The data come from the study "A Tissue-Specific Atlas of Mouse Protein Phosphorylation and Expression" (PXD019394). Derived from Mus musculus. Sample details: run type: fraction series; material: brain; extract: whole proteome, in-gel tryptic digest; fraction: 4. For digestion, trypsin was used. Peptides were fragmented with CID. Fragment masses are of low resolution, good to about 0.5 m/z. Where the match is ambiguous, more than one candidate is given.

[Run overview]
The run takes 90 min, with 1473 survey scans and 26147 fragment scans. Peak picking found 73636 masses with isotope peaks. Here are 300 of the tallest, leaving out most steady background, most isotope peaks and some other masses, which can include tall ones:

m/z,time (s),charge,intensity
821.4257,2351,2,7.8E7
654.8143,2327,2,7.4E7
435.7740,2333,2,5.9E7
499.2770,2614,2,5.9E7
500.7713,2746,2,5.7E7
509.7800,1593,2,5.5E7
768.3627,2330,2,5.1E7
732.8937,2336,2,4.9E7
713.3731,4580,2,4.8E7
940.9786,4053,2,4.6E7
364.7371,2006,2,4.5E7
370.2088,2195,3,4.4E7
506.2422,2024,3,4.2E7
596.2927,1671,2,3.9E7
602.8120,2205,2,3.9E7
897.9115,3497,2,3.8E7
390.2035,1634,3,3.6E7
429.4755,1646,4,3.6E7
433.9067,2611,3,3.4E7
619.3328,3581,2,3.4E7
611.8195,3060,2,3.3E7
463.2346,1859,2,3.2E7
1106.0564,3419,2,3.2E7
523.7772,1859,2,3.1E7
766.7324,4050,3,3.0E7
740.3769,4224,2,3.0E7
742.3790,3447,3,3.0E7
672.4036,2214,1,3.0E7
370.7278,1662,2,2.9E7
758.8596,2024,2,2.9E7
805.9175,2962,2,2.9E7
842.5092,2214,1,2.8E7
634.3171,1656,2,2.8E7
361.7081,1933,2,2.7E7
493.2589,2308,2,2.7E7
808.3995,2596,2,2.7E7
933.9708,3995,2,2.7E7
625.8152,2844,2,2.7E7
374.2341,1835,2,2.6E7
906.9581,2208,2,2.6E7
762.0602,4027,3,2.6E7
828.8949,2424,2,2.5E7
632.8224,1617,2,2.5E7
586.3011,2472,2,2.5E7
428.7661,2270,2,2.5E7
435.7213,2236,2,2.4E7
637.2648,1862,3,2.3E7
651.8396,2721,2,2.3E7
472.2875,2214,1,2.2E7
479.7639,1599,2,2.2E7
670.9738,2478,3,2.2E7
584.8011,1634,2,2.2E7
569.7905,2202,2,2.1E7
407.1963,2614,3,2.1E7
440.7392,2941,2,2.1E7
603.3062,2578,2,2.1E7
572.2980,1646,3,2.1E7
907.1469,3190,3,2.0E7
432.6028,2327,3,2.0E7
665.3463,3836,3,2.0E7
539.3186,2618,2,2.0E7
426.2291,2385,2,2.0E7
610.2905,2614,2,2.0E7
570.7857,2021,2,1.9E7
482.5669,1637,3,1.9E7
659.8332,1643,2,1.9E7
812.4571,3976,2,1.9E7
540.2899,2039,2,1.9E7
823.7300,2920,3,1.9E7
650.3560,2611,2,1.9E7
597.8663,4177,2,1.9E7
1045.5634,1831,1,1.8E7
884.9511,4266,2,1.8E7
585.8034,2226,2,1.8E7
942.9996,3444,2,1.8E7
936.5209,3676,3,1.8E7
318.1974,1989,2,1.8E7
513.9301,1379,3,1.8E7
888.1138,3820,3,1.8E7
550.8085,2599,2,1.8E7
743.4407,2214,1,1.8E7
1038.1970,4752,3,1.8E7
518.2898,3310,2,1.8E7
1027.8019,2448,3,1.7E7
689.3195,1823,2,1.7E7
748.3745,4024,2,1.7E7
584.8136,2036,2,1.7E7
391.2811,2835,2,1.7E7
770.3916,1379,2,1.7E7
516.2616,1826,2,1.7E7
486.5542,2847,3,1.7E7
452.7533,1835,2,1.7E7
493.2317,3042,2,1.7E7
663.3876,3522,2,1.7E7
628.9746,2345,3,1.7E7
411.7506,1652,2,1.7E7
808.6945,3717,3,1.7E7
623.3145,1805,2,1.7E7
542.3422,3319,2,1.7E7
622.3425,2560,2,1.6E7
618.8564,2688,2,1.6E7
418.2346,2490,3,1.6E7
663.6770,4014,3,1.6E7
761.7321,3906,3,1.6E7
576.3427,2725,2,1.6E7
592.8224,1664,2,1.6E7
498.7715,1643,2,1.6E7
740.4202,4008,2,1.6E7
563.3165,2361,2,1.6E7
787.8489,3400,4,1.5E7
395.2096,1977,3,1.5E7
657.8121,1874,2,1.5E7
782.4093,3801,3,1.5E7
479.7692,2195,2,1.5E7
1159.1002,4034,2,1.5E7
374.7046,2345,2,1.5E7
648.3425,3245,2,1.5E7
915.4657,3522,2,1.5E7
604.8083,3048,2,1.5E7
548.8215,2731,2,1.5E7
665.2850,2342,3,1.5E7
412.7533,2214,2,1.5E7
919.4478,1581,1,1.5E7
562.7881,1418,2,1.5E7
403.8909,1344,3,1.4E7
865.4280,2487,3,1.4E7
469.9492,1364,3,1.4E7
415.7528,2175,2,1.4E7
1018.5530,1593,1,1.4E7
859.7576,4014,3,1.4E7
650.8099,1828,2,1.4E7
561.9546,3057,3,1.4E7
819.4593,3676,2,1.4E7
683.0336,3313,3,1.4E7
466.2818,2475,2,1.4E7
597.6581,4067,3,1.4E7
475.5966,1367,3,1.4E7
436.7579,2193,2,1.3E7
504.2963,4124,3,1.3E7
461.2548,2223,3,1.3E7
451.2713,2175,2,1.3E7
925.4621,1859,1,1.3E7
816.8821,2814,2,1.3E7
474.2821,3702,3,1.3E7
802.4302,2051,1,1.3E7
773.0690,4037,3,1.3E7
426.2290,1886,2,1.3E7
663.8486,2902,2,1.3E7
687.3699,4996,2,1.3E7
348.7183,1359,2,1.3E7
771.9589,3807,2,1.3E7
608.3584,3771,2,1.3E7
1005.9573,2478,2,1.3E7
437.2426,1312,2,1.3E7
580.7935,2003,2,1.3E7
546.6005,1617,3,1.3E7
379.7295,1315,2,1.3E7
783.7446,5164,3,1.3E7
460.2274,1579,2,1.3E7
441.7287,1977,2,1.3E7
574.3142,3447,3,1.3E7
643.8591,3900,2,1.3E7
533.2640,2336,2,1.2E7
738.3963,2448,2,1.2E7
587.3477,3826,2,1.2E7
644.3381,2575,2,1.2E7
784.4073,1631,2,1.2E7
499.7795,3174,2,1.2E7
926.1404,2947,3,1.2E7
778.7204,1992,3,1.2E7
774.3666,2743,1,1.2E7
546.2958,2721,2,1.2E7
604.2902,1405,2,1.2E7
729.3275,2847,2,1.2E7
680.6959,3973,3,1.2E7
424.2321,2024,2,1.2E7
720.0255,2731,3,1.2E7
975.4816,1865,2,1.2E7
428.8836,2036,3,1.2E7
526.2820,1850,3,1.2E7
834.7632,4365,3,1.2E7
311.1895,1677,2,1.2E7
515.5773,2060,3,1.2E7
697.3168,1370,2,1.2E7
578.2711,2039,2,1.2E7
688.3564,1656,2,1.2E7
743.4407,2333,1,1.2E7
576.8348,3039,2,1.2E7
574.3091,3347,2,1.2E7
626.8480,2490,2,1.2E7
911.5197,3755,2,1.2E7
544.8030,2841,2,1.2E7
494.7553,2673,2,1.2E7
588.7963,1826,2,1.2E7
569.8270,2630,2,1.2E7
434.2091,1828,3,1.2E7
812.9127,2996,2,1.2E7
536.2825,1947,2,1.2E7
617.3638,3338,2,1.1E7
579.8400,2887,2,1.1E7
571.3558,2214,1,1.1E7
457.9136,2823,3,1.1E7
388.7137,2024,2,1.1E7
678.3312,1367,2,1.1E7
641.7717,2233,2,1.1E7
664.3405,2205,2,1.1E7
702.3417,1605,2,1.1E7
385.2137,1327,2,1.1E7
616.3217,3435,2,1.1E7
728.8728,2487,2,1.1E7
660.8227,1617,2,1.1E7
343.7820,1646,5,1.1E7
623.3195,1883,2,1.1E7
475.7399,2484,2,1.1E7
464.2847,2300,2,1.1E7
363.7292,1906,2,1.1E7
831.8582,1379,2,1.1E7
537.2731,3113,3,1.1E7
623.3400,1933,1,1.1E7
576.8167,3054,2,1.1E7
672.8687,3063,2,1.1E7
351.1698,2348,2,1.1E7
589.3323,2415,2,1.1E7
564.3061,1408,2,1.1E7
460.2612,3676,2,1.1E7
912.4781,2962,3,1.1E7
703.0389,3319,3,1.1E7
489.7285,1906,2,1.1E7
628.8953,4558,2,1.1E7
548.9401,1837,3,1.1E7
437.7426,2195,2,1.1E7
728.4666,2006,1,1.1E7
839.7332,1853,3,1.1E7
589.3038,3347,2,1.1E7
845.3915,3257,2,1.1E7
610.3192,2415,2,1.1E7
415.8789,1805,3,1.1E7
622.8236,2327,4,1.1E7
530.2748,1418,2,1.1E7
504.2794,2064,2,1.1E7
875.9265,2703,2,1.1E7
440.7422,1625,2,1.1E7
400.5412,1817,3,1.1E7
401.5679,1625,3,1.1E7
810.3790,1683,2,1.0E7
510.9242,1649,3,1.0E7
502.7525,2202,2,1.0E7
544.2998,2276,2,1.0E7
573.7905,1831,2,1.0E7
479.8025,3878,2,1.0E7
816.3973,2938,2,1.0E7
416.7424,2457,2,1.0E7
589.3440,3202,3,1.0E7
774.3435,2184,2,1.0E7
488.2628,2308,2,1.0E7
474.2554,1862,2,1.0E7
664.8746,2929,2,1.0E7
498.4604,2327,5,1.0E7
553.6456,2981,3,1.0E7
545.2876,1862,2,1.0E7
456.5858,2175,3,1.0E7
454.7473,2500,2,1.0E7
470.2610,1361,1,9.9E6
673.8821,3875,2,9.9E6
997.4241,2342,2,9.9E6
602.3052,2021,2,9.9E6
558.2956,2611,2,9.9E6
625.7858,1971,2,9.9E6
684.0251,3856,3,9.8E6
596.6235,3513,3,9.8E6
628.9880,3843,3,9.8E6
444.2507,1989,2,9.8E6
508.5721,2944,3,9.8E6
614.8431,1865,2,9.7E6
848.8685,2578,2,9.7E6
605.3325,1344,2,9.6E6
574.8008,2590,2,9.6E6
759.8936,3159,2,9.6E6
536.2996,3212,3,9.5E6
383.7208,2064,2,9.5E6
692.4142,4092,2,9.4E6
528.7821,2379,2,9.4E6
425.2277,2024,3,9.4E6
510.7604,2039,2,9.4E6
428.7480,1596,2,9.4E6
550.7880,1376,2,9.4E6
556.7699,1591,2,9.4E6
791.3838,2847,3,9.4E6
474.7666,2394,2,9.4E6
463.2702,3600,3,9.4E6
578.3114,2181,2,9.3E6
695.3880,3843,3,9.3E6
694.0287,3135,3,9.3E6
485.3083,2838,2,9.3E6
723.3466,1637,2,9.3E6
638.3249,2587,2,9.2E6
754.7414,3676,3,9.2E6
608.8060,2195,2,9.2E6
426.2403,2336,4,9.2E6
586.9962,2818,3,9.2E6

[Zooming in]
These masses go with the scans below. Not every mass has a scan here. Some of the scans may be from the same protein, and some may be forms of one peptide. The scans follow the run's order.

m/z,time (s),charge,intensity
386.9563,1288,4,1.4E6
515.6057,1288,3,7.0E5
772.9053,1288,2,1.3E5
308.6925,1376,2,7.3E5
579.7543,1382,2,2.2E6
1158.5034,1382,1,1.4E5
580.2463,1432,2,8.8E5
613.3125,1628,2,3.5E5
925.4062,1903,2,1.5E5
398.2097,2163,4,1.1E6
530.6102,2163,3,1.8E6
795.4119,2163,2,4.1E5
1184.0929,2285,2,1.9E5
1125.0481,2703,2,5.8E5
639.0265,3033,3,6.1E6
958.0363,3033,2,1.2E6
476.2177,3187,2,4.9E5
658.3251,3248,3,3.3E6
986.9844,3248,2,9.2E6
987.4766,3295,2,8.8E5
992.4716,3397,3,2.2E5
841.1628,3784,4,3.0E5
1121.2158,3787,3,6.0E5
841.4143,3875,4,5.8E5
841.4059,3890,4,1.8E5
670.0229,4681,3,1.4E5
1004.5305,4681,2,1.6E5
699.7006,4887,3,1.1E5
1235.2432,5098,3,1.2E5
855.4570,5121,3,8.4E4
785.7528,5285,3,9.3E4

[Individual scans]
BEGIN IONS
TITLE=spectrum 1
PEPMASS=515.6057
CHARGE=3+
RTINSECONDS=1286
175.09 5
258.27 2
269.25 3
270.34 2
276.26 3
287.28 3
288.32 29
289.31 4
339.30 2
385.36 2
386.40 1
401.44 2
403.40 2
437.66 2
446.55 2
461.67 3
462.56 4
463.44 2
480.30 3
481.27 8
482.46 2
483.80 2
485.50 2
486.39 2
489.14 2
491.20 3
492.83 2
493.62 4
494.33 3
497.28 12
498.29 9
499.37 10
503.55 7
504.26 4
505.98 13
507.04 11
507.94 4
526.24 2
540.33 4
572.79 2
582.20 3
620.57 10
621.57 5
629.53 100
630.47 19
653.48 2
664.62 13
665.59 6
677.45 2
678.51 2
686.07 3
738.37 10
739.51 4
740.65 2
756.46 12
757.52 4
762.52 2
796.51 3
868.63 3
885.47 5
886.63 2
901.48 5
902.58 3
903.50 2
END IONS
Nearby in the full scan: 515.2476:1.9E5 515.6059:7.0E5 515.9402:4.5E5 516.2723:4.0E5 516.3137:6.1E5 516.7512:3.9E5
Putative peptide: RQPSIASQHHDIR (99%)
Fragment matches: 629.53: b11++; 288.32: y2; 620.57: b11-H2O++; 175.09: y1; 540.33: y4; 868.63: b8; 653.48: b6; 677.45: y5

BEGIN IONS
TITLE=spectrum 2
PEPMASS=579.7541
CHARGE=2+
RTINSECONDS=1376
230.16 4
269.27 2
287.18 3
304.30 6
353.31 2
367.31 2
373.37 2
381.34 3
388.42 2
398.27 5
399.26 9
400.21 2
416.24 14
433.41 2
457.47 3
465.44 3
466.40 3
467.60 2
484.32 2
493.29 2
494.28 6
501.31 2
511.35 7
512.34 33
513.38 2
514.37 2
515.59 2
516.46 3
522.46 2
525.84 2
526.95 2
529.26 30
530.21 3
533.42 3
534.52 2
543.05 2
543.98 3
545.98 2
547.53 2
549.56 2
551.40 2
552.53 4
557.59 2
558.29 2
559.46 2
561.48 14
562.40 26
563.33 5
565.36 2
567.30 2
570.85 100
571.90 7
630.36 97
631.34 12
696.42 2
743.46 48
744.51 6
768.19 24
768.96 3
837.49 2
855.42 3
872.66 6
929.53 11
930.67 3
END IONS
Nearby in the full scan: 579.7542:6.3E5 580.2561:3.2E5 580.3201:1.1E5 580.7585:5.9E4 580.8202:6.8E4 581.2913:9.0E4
Putative peptide: DNGELPNDER (99%)
Fragment matches: 570.85: parent-H2O++; 630.36: y5; 743.46: y6; 512.34: b5-NH3; 529.26: b5; 416.24: b4; 631.34: y5 13C; 929.53: y8; 399.26: b4-NH3; 511.35: b5-H2O; 304.30: y2; 744.51: y6 13C; 398.27: b4-H2O; 230.16: b2; 530.21: b5 13C; 930.67: y8 13C; 533.42: y4; 501.31: a5; 837.49: b8-H2O; 513.38: b5-NH3 13C; 400.21: b4-NH3 13C

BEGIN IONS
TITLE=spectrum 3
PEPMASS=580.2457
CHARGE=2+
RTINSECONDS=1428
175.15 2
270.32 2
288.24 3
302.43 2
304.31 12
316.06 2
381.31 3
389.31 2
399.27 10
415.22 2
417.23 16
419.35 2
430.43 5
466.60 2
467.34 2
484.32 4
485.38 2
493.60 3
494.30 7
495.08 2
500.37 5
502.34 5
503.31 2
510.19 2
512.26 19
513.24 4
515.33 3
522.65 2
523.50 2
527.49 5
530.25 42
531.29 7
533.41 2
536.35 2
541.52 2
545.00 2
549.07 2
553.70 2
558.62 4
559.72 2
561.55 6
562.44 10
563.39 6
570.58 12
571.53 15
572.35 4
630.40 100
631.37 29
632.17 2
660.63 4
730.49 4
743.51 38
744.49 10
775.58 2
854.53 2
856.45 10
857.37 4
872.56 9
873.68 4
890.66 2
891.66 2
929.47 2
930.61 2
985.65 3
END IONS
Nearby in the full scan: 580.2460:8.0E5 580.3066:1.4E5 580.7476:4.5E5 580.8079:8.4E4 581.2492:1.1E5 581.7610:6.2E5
Against scan 2, the neutral mass is about 0.98 Da heavier. Recurring here: that scan's y2, y4, y5 and y6.
Putative peptide: DN[Deamidated]GELPNDER (98%)
Fragment matches: 630.40: y5; 530.25: b5; 743.51: y6; 631.37: y5 13C; 512.26: b5-H2O; 417.23: b4; 571.53: parent-H2O++; 304.31: y2; 744.49: y6 13C; 856.45: b8; 399.27: b4-H2O; 872.56: y7; 531.29: b5 13C; 502.34: a5; 873.68: y7 13C; 857.37: b8 13C; 288.24: b3; 515.33: y4-H2O; 533.41: y4; 270.32: b3-H2O

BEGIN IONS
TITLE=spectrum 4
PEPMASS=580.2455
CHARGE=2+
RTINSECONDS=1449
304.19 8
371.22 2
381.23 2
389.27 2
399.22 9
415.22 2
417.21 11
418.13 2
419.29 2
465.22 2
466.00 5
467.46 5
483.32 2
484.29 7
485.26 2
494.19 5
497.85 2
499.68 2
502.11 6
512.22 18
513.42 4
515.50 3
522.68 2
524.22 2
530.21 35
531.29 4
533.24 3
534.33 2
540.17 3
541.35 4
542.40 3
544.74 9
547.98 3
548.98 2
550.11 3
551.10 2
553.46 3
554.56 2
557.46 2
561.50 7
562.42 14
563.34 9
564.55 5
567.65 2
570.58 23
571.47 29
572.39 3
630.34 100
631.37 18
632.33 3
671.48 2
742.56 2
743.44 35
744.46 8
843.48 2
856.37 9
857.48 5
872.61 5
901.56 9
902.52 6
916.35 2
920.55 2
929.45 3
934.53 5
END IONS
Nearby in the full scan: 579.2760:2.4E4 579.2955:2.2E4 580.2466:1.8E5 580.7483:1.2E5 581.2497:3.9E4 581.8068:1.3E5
The same precursor as scan 3 and at about the same time. The peaks in common include that scan's b4, b5, b8, y2, y4, y5 and y6.
Putative peptide: DN[Deamidated]GELPNDER (98%)
Fragment matches: 630.34: y5; 743.44: y6; 530.21: b5; 571.47: parent-H2O++; 631.37: y5 13C; 512.22: b5-H2O; 417.21: b4; 399.22: b4-H2O; 856.37: b8; 744.46: y6 13C; 304.19: y2; 857.48: b8 13C; 531.29: b5 13C; 513.42: b5-H2O 13C; 533.24: y4; 929.45: y8; 389.27: a4; 419.29: y3; 418.13: b4 13C

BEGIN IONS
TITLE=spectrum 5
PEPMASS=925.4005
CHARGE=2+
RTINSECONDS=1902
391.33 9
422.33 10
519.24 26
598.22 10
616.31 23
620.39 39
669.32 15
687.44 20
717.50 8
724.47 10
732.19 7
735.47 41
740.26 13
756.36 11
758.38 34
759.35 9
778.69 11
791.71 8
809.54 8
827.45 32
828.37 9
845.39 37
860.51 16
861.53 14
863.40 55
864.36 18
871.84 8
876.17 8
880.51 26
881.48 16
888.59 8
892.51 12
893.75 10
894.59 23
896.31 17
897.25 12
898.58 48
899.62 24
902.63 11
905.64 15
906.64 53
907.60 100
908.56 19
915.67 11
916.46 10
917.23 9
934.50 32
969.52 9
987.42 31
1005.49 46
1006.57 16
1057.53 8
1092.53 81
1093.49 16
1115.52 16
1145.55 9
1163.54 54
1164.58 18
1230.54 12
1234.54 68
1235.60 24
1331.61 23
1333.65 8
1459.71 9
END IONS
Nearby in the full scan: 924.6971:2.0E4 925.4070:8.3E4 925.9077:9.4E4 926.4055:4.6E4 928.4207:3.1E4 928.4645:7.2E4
Putative peptide: EEEEVAASAAQDTGATDR (90%)
Fragment matches: 1092.53: y11; 1234.54: y13; 863.40: y8; 1163.54: y12; 1005.49: y10; 735.47: y7; 620.39: y6; 845.39: b8; 758.38: b7; 827.45: b8-H2O; 934.50: y9; 987.42: b10; 519.24: y5; 1235.60: y13 13C; 1331.61: b13; 616.31: b5; 687.44: b6; 864.36: y8 13C; 1164.58: y12 13C; 1006.57: y10 13C; 1115.52: b11; 1093.49: y11 13C; 669.32: b6-H2O; 740.26: b7-H2O; 1230.54: b12; 598.22: b5-H2O; 391.33: y3; 828.37: b8-H2O 13C; 1459.71: b15; 759.35: b7 13C; 1145.55: y12-H2O; 969.52: b10-H2O; 1333.65: y14; 732.19: y15++

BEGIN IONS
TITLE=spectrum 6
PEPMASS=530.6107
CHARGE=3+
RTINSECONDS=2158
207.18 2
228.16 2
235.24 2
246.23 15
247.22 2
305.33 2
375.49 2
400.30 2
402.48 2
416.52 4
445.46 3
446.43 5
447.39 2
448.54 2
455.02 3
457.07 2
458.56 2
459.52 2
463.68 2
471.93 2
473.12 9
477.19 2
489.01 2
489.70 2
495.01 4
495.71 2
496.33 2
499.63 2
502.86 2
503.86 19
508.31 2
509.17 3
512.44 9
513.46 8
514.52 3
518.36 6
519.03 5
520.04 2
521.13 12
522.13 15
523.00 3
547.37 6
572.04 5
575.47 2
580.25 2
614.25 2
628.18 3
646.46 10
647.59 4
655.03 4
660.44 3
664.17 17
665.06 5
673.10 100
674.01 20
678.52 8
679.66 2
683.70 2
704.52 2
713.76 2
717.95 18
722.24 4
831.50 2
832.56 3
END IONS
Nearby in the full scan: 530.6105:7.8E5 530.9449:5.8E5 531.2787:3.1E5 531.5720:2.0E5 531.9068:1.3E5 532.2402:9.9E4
Putative peptide: FSTDKDHLVVSDVK (99%)
Fragment matches: 673.10: b12++; 522.13: b9++; 246.23: y2; 646.46: y6; 473.12: b8++; 678.52: y12++; 547.37: y5; 572.04: b10++; 647.59: y6 13C

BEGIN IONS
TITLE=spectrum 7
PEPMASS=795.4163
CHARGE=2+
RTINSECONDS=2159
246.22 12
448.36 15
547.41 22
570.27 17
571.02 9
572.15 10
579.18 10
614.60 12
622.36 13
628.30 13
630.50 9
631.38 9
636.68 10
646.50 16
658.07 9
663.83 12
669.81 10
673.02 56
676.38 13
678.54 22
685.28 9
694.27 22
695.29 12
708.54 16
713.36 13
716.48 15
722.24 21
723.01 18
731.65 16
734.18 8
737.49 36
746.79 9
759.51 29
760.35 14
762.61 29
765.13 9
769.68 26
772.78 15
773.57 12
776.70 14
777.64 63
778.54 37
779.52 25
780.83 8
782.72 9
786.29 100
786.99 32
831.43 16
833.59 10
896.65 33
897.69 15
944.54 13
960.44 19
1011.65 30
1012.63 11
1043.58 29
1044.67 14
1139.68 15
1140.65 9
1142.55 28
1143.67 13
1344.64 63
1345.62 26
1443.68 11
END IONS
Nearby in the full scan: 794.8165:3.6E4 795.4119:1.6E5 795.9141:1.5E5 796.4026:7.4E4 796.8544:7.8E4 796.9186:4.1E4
Same neutral mass as scan 6, at another charge and at about the same time. Shared peaks include scan 6's b12++, y2, y5, y6 and y12++.
Putative peptide: FSTDKDHLVVSDVK (99%)
Fragment matches: 786.29: parent-H2O++; 1344.64: b12; 673.02: b12++; 896.65: y8; 1011.65: y9; 1043.58: b9; 759.51: y7; 1142.55: b10; 1345.62: b12 13C; 547.41: y5; 694.27: b6; 678.54: y12++; 831.43: b7; 646.50: y6; 1139.68: y10; 448.36: y4; 897.69: y8 13C; 760.35: y7 13C; 1044.67: b9 13C; 676.38: b6-H2O; 944.54: b8; 1143.67: b10 13C; 246.22: y2; 695.29: b6 13C; 1443.68: b13; 1012.63: y9 13C; 579.18: b5; 1140.65: y10 13C

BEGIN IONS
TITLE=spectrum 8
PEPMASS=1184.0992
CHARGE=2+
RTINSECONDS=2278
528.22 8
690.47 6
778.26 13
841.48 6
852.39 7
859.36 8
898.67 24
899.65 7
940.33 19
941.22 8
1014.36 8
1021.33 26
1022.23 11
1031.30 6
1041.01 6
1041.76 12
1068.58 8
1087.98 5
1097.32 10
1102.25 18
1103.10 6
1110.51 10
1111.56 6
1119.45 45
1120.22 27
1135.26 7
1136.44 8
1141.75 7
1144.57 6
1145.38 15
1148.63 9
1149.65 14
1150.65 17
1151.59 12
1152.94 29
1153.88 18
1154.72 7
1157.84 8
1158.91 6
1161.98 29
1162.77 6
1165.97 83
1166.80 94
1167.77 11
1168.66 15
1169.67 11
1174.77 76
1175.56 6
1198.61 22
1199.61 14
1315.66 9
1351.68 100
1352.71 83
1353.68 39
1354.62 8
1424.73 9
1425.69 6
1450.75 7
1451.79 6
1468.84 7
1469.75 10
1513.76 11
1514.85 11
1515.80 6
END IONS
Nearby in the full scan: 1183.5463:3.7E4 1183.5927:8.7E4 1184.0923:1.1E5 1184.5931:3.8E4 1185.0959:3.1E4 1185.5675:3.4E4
Putative peptide: ERPPTFLTPEGNESHKEELR as its M+1 isotope (70%)
Fragment matches: 1174.77: parent-H2O++; 1119.45: y19++; 898.67: y7; 1198.61: y10; 1150.65: b10-H2O; 1168.66: b10; 1199.61: y10 13C; 1169.67: b10 13C; 1424.73: y12; 1141.75: y9; 1468.84: b13; 1450.75: b13-H2O; 899.65: y7 13C; 1041.01: y18++; 841.48: b7; 1425.69: y12 13C

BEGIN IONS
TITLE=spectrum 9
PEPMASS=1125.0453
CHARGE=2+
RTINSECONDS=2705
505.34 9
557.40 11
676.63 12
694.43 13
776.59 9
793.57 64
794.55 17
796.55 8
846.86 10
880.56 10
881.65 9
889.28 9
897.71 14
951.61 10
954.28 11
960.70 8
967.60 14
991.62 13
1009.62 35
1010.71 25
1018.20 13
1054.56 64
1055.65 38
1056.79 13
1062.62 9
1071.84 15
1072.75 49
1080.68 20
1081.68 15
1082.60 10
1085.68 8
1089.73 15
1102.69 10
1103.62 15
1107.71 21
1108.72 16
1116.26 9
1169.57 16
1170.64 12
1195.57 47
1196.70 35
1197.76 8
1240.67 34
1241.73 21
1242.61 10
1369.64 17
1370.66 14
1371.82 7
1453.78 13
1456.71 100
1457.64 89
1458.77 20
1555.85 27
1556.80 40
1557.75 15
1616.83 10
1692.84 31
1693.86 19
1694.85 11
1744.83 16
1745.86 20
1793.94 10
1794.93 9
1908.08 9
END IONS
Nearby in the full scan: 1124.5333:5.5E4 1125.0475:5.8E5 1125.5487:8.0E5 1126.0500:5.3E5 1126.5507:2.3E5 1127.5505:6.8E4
Putative peptide: TLQITHVSEADSGNYQC[Propionamide]IAK (70%)
Fragment matches: 1456.71: y13; 1457.64: y13 13C; 1054.56: y9; 793.57: b7; 1195.57: b11; 1055.65: y9 13C; 1196.70: b11 13C; 1009.62: b9; 1240.67: y11; 1692.84: y15; 1555.85: y14; 1010.71: b9 13C; 1241.73: y11 13C; 1080.68: b10; 1745.86: b16 13C; 1693.86: y15 13C; 794.55: b7 13C; 1369.64: y12; 1744.83: b16; 1169.57: y10; 1081.68: b10 13C; 897.71: y16++; 967.60: y8; 1370.66: y12 13C; 991.62: b9-H2O; 694.43: b6; 1018.20: y18++; 1453.78: b14; 1170.64: y10 13C; 557.40: b5; 954.28: y17++; 1793.94: y16; 880.56: b8; 846.86: y15++; 1616.83: b15; 776.59: b7-NH3; 1794.93: y16 13C; 1116.26: parent-H2O++; 505.34: y4; 1062.62: b10-H2O; 796.55: y6

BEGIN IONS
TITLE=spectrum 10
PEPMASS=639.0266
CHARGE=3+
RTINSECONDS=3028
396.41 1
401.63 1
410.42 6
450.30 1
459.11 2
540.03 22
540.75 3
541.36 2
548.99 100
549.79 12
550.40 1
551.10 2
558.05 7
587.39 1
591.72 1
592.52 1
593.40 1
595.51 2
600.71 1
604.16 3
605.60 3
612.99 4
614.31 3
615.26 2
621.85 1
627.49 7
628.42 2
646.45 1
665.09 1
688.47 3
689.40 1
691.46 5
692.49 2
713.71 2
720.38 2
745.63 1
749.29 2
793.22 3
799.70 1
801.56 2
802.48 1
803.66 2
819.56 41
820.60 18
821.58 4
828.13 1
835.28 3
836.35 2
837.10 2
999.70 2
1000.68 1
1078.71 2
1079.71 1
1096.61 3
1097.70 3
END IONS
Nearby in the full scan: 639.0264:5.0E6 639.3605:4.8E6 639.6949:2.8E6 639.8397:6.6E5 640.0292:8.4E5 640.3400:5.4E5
Putative peptide: LLHDLVQPPTITQQSPK (99%)
Fragment matches: 548.99: y10++; 819.56: b7; 540.03: y10-H2O++; 820.60: b7 13C; 410.42: b7++; 691.46: b6; 612.99: y11++; 614.31: b11++; 688.47: y6; 793.22: b14++; 1078.71: y10-H2O; 692.49: b6 13C; 1079.71: y10-H2O 13C; 689.40: y6 13C

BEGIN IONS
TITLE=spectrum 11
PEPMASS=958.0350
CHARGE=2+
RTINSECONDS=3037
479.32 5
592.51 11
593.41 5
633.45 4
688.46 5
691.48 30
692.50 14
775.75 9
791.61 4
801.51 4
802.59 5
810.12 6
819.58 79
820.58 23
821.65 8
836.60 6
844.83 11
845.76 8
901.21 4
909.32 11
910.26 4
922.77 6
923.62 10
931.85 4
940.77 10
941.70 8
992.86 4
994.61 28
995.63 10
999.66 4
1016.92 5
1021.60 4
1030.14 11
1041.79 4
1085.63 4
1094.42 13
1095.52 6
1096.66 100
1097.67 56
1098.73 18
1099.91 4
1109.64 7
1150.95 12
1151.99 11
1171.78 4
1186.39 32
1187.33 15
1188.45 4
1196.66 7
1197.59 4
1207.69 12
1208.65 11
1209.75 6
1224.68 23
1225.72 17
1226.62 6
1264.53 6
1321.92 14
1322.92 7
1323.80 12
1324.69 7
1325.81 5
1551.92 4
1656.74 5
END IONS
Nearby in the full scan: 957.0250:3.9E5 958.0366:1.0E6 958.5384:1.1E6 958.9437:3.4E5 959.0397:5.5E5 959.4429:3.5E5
Same neutral mass as scan 10, in a different charge state and at about the same time. The peaks in common include that scan's b6, b7 and y6.
Putative peptide: LLHDLVQPPTITQQSPK (99%)
Fragment matches: 1096.66: y10; 819.58: b7; 1097.67: y10 13C; 691.48: b6; 1224.68: y11; 820.58: b7 13C; 1225.72: y11 13C; 692.50: b6 13C; 1207.69: y11-NH3; 1323.80: y12; 592.51: b5; 1208.65: y11-NH3 13C; 1324.69: y12 13C; 593.41: b5 13C; 688.46: y6; 802.59: b7-NH3; 479.32: b4; 791.61: a7; 999.66: y9; 1551.92: y14

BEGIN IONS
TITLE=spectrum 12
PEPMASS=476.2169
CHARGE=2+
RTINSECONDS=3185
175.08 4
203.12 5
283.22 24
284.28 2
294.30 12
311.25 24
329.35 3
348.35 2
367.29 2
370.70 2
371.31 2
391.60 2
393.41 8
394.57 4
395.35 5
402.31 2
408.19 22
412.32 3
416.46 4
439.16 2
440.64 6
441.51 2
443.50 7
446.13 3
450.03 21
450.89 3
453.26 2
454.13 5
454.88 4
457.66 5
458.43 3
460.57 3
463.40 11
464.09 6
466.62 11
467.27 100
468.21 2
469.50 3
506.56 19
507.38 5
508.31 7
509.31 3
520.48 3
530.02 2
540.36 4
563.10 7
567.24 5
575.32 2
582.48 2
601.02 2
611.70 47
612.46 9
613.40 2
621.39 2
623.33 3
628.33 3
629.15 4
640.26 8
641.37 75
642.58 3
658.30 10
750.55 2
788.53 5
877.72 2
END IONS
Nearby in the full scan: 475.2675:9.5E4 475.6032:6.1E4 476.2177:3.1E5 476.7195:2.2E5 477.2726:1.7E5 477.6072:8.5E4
Putative peptide: YFTMDFK (85%)
Fragment matches: 467.27: parent-H2O++; 641.37: y5; 283.22: a2; 311.25: b2; 294.30: y2; 658.30: b5; 640.26: b5-H2O; 788.53: y6; 540.36: y4; 623.33: y5-H2O; 412.32: b3

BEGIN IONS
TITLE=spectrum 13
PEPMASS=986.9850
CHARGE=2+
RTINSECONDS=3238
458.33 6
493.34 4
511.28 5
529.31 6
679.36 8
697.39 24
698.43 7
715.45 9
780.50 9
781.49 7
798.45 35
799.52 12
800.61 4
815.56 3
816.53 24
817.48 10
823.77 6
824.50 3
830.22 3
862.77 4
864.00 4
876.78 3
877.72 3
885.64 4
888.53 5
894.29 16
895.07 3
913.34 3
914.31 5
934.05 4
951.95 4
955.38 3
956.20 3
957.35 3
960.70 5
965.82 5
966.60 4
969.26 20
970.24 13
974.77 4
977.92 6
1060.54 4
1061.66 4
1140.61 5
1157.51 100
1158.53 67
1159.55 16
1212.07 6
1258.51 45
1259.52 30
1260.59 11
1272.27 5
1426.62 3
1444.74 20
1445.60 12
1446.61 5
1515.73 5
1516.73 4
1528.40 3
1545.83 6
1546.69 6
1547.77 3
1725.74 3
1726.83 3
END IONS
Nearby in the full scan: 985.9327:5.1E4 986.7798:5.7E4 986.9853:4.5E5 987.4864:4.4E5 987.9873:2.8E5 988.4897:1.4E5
Putative peptide: SVQLTWTPGDDNNSPITK (99%)
Fragment matches: 1157.51: y11; 1158.53: y11 13C; 1258.51: y12; 798.45: b7-H2O; 1259.52: y12 13C; 816.53: b7; 697.39: b6-H2O; 1444.74: y13; 894.29: y16++; 1445.60: y13 13C; 817.48: b7 13C; 715.45: b6; 1545.83: y14; 1546.69: y14 13C; 529.31: b5; 458.33: y4; 511.28: b5-H2O; 888.53: y8; 1140.61: y11-NH3; 1515.73: b14; 1060.54: y10; 1516.73: b14 13C; 1726.83: b16 13C; 913.34: b8; 1426.62: y13-H2O; 1725.74: b16

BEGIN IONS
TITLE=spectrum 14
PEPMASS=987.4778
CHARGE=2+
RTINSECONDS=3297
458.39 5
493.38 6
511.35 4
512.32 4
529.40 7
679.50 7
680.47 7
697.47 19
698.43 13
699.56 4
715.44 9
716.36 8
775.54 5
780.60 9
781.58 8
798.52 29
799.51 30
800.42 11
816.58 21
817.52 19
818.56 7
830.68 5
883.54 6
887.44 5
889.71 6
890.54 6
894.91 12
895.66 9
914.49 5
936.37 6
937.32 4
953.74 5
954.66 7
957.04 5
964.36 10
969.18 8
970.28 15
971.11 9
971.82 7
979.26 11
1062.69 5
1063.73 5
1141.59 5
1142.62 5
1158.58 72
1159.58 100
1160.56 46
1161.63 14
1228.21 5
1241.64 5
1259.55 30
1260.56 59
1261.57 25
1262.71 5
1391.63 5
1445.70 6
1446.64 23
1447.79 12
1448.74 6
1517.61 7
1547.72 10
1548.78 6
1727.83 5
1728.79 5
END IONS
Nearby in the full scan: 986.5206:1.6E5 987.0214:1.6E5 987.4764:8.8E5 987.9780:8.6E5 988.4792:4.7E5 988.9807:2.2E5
Relative to scan 13, the neutral mass is about 0.99 Da heavier. Shared peaks include scan 13's b5, b6, b7 and y4.
Putative peptide: SVQLTWTPGDDNN[Deamidated]SPITK (55%); else SVQLTWTPGDDN[Deamidated]NSPITK (30%)
The peaks do not settle the modification site.
Fragment matches (first sequence): 1158.58: y11; 799.51: b7-NH3; 1259.55: y12; 798.52: b7-H2O; 816.58: b7; 697.47: b6-H2O; 970.28: b9; 894.91: y16++; 800.42: b7-NH3 13C; 971.11: b9 13C; 895.66: b8-H2O; 715.44: b6; 529.40: b5; 889.71: y8; 1445.70: y13; 1241.64: y12-H2O; 458.39: y4; 1141.59: y11-NH3; 830.68: y15++; 512.32: b5-NH3; 511.35: b5-H2O

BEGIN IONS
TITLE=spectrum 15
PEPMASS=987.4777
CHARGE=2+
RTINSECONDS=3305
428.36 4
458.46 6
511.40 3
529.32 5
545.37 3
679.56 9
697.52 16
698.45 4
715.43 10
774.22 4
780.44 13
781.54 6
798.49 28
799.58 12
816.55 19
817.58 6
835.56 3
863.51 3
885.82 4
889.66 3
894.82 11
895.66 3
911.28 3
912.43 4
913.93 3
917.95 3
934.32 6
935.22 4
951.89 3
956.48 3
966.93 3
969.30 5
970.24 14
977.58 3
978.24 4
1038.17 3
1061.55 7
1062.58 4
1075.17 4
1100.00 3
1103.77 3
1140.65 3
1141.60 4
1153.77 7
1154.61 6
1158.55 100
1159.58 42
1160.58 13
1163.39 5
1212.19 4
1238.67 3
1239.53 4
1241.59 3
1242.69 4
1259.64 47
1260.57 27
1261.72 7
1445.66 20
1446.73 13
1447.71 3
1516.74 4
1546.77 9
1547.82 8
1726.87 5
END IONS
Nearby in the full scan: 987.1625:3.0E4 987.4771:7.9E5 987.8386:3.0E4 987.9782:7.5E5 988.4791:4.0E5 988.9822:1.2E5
Putative peptide: SVQLTWTPGDDN[Deamidated]NSPITK (50%); else SVQLTWTPGDDNN[Deamidated]SPITK (50%)
The peaks do not settle the modification site.
Fragment matches (first sequence): 1158.55: y11; 1259.64: y12; 1159.58: y11 13C; 798.49: b7-H2O; 1260.57: y12 13C; 1445.66: y13; 816.55: b7; 697.52: b6-H2O; 1446.73: y13 13C; 799.58: b7-H2O 13C; 894.82: y16++; 715.43: b6; 1546.77: y14; 1547.82: y14 13C; 1061.55: y10; 458.46: y4; 817.58: b7 13C; 529.32: b5; 1726.87: b16; 1516.74: b14; 1141.60: y11-NH3; 1242.69: y12-NH3; 1062.58: y10 13C; 428.36: b4; 1140.65: y11-H2O; 1241.59: y12-H2O; 511.40: b5-H2O; 545.37: y5

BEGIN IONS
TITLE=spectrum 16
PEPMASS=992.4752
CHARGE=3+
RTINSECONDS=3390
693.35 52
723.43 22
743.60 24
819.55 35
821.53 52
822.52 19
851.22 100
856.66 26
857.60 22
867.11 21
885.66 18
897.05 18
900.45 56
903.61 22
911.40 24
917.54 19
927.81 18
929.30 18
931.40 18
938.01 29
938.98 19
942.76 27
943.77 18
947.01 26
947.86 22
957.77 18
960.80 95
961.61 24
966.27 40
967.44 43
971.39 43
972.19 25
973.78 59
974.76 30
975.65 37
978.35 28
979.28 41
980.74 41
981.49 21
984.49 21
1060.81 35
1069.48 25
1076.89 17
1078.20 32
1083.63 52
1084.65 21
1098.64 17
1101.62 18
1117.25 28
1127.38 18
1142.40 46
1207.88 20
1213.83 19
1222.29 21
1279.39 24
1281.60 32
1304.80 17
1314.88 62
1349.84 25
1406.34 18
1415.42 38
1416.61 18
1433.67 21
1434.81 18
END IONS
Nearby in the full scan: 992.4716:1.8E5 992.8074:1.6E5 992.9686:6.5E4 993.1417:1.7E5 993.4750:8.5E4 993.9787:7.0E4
Putative peptide: KIDGDTIIFSNVQESSSAVYQC[Carbamidomethyl]NASNK (99%)
Fragment matches: 1314.88: b24++; 693.35: y6; 1083.63: y9; 821.53: y7; 1142.40: b21++; 1415.42: b26++; 1060.81: y19++; 1281.60: y23++; 1078.20: b20++; 1117.25: y20++; 947.01: b18++; 856.66: b8; 911.40: b17++; 743.60: b7; 1279.39: b23++; 1222.29: b22++; 984.49: y8; 1084.65: y9 13C; 822.52: y7 13C; 1406.34: b26-H2O++

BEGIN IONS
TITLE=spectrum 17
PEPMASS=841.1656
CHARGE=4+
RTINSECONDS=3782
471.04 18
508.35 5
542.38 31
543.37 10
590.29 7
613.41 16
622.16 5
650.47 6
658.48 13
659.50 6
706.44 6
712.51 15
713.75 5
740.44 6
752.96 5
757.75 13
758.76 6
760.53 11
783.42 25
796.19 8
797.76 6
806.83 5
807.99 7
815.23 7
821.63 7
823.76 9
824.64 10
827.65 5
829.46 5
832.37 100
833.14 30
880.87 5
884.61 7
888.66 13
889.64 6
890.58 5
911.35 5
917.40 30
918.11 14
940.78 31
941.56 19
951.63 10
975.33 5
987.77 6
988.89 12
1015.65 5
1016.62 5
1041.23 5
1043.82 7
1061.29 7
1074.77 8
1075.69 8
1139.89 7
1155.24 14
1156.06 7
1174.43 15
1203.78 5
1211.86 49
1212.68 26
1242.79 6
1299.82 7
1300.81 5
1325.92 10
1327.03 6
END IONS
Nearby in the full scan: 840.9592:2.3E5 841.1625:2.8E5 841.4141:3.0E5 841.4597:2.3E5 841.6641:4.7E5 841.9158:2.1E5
Putative peptide: VQALNDVGFAPEPAAVM[Oxidation]GHSGEDLPMVAPGNVR (90%)
Fragment matches: 1211.86: b24++; 940.78: y9; 542.38: y5; 783.42: y23+++; 471.04: y9++; 613.41: y6; 712.51: y7; 1174.43: y23++; 1155.24: b23++; 543.37: y5 13C; 1325.92: b26++; 1061.29: y21++; 740.44: b7; 1015.65: b10

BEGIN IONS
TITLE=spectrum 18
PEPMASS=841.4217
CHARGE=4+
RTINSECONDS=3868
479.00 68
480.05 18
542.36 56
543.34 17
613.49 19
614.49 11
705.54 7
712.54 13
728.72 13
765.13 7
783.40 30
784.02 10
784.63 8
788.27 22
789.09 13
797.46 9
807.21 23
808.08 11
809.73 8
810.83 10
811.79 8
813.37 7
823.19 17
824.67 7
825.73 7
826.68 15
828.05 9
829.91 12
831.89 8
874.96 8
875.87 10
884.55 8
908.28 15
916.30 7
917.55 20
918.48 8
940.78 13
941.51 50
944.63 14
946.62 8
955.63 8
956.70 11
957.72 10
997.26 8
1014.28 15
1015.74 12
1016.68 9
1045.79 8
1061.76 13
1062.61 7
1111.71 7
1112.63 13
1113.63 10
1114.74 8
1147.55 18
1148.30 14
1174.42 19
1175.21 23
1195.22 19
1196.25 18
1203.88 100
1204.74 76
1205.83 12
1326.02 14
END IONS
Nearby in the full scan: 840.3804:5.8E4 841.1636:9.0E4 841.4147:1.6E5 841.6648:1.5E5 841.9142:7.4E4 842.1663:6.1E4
Putative peptide: VQALNDVGFAPEPAAVMGHSGEDLPM[Oxidation]VAPGNVR as its M+1 isotope (85%)
Fragment matches: 1203.88: b24++; 479.00: y9++; 542.36: y5; 941.51: y18++; 783.40: y23+++; 1174.42: y23++; 613.49: y6; 543.34: y5 13C; 826.68: y16++; 1326.02: b26++; 944.63: b9; 1112.63: b11; 712.54: y7; 1015.74: b10; 956.70: y9; 1113.63: b11 13C; 797.46: b8; 1016.68: b10 13C; 884.55: b18++; 874.96: y26+++; 1045.79: y31+++; 705.54: b14++

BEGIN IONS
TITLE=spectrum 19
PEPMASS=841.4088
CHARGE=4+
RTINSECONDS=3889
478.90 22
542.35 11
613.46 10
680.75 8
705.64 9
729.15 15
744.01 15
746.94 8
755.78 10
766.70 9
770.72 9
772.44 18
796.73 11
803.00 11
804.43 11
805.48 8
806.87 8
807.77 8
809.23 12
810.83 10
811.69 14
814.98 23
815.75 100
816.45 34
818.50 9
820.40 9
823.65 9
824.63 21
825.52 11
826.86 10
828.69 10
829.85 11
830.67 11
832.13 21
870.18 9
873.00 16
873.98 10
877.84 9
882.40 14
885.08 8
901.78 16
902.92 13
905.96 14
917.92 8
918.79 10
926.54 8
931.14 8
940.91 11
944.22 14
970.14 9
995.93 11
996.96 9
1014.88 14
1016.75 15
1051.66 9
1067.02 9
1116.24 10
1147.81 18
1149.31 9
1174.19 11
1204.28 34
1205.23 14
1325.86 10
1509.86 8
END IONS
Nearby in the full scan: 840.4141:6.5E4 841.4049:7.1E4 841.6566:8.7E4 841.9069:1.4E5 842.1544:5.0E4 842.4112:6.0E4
Putative peptide: VQALN[Deamidated]DVGFAPEPAAVMGHSGEDLPM[Oxidation]VAPGNVR (30%); else VQ[Deamidated]ALNDVGFAPEPAAVMGHSGEDLPM[Oxidation]VAPGNVR (15%)
The peaks do not settle the modification site.
Fragment matches (first sequence): 1204.28: b24++; 478.90: y9++; 1147.81: b23++; 542.35: y5; 1174.19: y23++; 613.46: y6; 826.86: y16++; 885.08: b18++

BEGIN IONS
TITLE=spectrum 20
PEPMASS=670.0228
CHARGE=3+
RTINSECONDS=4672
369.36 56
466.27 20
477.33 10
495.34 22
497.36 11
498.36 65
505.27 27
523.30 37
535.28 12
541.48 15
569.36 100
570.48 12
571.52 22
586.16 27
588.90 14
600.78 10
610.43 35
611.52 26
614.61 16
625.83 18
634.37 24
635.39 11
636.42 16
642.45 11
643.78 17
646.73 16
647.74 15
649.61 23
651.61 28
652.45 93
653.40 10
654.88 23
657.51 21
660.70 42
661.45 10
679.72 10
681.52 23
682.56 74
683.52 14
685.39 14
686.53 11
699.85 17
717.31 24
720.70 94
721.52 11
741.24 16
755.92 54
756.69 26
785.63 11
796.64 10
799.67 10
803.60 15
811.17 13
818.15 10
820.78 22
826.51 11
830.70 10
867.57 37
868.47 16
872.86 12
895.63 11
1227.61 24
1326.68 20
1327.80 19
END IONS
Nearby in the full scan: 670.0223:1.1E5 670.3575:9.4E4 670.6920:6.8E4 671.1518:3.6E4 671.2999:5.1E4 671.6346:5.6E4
Putative peptide: YGYLLAN[Deamidated]AFVNVLAEPPR (98%)
Fragment matches: 569.36: y5; 720.70: b13++; 682.56: y6; 498.36: y4; 369.36: y3; 755.92: b14++; 867.57: b8; 610.43: b5; 681.52: b6; 820.78: b15++; 571.52: y10++; 614.61: b11++; 868.47: b8 13C; 683.52: y6 13C; 570.48: y5 13C; 895.63: y8; 497.36: b4; 796.64: b7

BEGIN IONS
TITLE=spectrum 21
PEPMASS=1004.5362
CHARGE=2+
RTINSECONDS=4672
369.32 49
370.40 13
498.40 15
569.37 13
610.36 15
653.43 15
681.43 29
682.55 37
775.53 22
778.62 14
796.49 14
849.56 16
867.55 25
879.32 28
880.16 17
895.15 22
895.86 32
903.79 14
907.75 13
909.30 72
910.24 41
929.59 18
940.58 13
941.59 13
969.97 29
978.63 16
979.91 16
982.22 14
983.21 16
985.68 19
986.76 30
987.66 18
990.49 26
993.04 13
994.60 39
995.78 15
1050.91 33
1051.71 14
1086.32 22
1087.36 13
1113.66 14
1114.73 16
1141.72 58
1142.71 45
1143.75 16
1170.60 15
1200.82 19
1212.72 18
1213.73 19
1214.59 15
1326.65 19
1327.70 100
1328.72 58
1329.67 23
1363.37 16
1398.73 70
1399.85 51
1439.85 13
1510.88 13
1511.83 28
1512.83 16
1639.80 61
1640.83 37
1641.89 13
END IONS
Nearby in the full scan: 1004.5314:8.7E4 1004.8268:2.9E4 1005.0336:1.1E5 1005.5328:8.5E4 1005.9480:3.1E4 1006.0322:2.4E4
The same neutral mass as scan 20, in a different charge state and at about the same time. Recurring here: that scan's b5, b6, b7, b8, y3, y4, y5 and y6.
Putative peptide: YGYLLAN[Deamidated]AFVNVLAEPPR (98%)
Fragment matches: 1327.70: y12; 1398.73: y13; 1639.80: b15; 1141.72: y10; 1328.72: y12 13C; 1399.85: y13 13C; 369.32: y3; 1142.71: y10 13C; 994.60: y9; 682.55: y6; 1640.83: b15 13C; 681.43: b6; 1511.83: y14; 867.55: b8; 1326.65: b12; 1212.72: y11; 849.56: b8-H2O; 1512.83: y14 13C; 610.36: b5; 498.40: y4; 653.43: a6; 796.49: b7; 1113.66: b10; 569.37: y5; 1439.85: b13; 1510.88: b14; 370.40: y3 13C

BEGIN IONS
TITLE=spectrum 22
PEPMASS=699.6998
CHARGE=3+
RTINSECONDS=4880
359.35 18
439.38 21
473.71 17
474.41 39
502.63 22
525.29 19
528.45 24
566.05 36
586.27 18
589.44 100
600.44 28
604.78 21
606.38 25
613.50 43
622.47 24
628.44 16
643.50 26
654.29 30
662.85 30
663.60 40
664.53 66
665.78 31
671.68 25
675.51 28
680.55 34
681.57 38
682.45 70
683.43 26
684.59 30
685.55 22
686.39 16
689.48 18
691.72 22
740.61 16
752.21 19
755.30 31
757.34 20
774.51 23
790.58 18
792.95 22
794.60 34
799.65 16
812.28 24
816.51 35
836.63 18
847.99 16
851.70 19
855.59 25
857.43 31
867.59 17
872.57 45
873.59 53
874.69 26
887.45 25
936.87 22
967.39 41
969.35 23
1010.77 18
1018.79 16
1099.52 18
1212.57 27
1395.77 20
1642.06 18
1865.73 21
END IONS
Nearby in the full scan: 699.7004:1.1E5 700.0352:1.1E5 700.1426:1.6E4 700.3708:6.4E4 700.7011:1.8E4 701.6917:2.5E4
Putative peptide: ISWLTN[Deamidated]GVPIEIALDDPSR (75%)
Fragment matches: 589.44: y5; 872.57: b8; 613.50: y11++; 474.41: y4; 755.30: b14++; 662.85: y12++ or b12++; 606.38: b11++; 855.59: b8-NH3; 691.72: y13++; 1395.77: b13; 790.58: y15-H2O++; 689.48: b13-H2O++; 359.35: y3; 799.65: y15++

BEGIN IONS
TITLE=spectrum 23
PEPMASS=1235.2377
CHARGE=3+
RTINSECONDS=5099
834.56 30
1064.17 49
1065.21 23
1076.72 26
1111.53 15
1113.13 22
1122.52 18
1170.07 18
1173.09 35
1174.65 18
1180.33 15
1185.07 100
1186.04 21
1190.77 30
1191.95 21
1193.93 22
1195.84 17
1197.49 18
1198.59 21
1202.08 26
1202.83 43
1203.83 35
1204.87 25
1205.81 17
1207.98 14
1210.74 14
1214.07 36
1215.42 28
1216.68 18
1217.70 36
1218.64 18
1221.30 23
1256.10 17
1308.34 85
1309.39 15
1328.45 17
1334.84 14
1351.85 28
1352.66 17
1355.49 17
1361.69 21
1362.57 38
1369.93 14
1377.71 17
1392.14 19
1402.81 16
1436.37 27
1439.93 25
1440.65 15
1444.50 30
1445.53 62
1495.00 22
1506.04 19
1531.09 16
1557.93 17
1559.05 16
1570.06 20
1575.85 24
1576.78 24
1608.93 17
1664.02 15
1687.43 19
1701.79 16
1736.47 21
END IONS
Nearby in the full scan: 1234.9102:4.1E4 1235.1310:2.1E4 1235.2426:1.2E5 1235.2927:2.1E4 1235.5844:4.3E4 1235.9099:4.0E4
Putative peptide: IFN[Deamidated]PDQVWMTETIGDSGFADSNSLEITDMGVVGR as its M+1 isotope (25%); else IFNPDQVWMTETIGDSGFADSN[Deamidated]SLEITDMGVVGR as its M+1 isotope (15%); else IFNPDQ[Deamidated]VWMTETIGDSGFADSNSLEITDMGVVGR as its M+1 isotope (5%)
Fragment matches (first sequence): 1064.17: y21++; 1362.57: b11; 1214.07: b22++; 834.56: y8; 1351.85: y26++; 1076.72: y10; 1575.85: y15-NH3; 1736.47: b32++; 1216.68: b10-NH3; 1608.93: b29++; 1664.02: y16; 1369.93: b25-H2O++

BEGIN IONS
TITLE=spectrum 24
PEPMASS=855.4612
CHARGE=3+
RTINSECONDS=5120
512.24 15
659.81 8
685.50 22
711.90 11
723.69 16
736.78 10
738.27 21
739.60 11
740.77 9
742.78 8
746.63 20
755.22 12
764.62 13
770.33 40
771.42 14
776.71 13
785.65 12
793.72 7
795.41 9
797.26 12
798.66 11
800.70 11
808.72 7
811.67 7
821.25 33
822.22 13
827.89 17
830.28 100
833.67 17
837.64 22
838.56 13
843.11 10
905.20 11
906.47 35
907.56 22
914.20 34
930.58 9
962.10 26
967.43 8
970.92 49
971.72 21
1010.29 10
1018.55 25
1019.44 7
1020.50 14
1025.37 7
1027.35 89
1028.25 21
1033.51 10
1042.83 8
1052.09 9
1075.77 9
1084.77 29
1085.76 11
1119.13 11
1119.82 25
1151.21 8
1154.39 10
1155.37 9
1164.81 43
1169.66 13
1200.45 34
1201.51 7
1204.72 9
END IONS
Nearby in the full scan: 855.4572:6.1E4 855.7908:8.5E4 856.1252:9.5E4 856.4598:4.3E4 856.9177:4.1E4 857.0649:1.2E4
Putative peptide: ILTSANTLYQVIANRPALLDC[Carbamidomethyl]AF (99%)
Fragment matches: 830.28: b15++; 1027.35: b19++; 970.92: b18++; 1164.81: b21++; 906.47: y8; 914.20: b17++; 1200.45: b22++; 821.25: b15-H2O++; 1084.77: b20++; 907.56: y8 13C; 738.27: y6; 512.24: y4; 1169.66: y21++; 1119.13: y20++; 905.20: b17-H2O++; 1204.72: b11; 1075.77: y19++ or b20-H2O++

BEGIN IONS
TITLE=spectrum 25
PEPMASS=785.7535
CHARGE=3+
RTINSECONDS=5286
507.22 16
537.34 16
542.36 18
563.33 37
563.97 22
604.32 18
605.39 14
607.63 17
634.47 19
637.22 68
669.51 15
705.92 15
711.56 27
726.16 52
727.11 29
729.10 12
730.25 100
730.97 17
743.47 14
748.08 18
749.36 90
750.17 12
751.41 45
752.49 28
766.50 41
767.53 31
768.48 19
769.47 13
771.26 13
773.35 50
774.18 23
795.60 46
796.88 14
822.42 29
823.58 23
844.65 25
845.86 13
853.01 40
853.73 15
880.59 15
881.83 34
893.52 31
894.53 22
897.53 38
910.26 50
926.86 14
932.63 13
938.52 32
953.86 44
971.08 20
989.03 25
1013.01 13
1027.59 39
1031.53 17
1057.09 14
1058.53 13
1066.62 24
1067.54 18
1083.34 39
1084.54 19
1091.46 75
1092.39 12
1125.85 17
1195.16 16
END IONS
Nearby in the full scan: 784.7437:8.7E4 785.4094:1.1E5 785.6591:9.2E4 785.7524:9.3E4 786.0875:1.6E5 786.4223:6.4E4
Putative peptide: RPPIGLPPAIIFWMDNSFQR (99%)
Fragment matches: 730.25: b13++; 1091.46: b19++; 637.22: b12++; 910.26: b16++; 795.60: b14++; 953.86: b17++; 766.50: y6; 853.01: b15++; 1083.34: y8; 897.53: y7; 563.33: b11++; 634.47: b6; 1125.85: b11; 537.34: y4; 507.22: b10++; 729.10: y11++

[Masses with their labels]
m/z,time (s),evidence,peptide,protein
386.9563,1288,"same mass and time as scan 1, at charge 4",RQPSIASQHHDIR,Atp2b1
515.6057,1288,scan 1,RQPSIASQHHDIR,Atp2b1
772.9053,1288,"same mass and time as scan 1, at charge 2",RQPSIASQHHDIR,Atp2b1
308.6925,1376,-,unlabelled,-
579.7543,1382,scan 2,DNGELPNDER,Nrcam
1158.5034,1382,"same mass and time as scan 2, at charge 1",DNGELPNDER,Nrcam
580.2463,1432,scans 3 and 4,DN[Deamidated]GELPNDER,Nrcam
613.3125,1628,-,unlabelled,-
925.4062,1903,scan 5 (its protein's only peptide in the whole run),EEEEVAASAAQDTGATDR,Slitrk3 (rests on one peptide)
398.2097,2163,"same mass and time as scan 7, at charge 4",FSTDKDHLVVSDVK,Nrcam
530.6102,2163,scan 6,FSTDKDHLVVSDVK,Nrcam
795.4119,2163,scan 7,FSTDKDHLVVSDVK,Nrcam
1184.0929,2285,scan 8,ERPPTFLTPEGNESHKEELR as its M+1 isotope (uncertain),"Nrcam, if the peptide is right"
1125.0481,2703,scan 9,TLQITHVSEADSGNYQC[Propionamide]IAK (uncertain),"Nrcam, if the peptide is right"
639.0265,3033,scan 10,LLHDLVQPPTITQQSPK,a variant or close relative of Nrcam
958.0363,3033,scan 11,LLHDLVQPPTITQQSPK,a variant or close relative of Nrcam
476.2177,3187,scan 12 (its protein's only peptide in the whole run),YFTMDFK,Adcyap1r1 (rests on one peptide)
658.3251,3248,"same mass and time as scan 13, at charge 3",SVQLTWTPGDDNNSPITK,Nrcam
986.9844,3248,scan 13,SVQLTWTPGDDNNSPITK,Nrcam
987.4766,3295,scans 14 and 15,SVQLTWTPGDDNN[Deamidated]SPITK (site uncertain),Nrcam
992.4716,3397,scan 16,KIDGDTIIFSNVQESSSAVYQC[Carbamidomethyl]NASNK,Nrcam
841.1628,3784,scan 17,VQALNDVGFAPEPAAVM[Oxidation]GHSGEDLPMVAPGNVR,Nrcam
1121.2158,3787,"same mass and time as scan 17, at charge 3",VQALNDVGFAPEPAAVM[Oxidation]GHSGEDLPMVAPGNVR,Nrcam
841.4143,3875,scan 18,VQALNDVGFAPEPAAVMGHSGEDLPM[Oxidation]VAPGNVR as its M+1 isotope,Nrcam
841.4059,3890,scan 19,VQALN[Deamidated]DVGFAPEPAAVMGHSGEDLPM[Oxidation]VAPGNVR (only a guess),"Nrcam, if the peptide is right"
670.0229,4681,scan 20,YGYLLAN[Deamidated]AFVNVLAEPPR,Nrcam
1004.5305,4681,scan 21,YGYLLAN[Deamidated]AFVNVLAEPPR,Nrcam
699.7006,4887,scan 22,ISWLTN[Deamidated]GVPIEIALDDPSR (uncertain),"Nrcam, if the peptide is right"
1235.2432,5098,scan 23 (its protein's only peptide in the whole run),IFN[Deamidated]PDQVWMTETIGDSGFADSNSLEITDMGVVGR as its M+1 isotope (only a guess),"Adcyap1r1, if the peptide is right (rests on one peptide)"
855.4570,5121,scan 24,ILTSANTLYQVIANRPALLDC[Carbamidomethyl]AF,Nrcam
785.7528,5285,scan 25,RPPIGLPPAIIFWMDNSFQR,Nrcam

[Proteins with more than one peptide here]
- Scans 2, 3, 4, 6, 7, 10, 11, 13, 14, 15, 16, 17, 18, 20, 21, 24 and 25: 9 peptides of Neuronal cell adhesion molecule (Nrcam, Q810U4) or of its close relatives. Scans 8, 9, 19 and 22 may belong here too.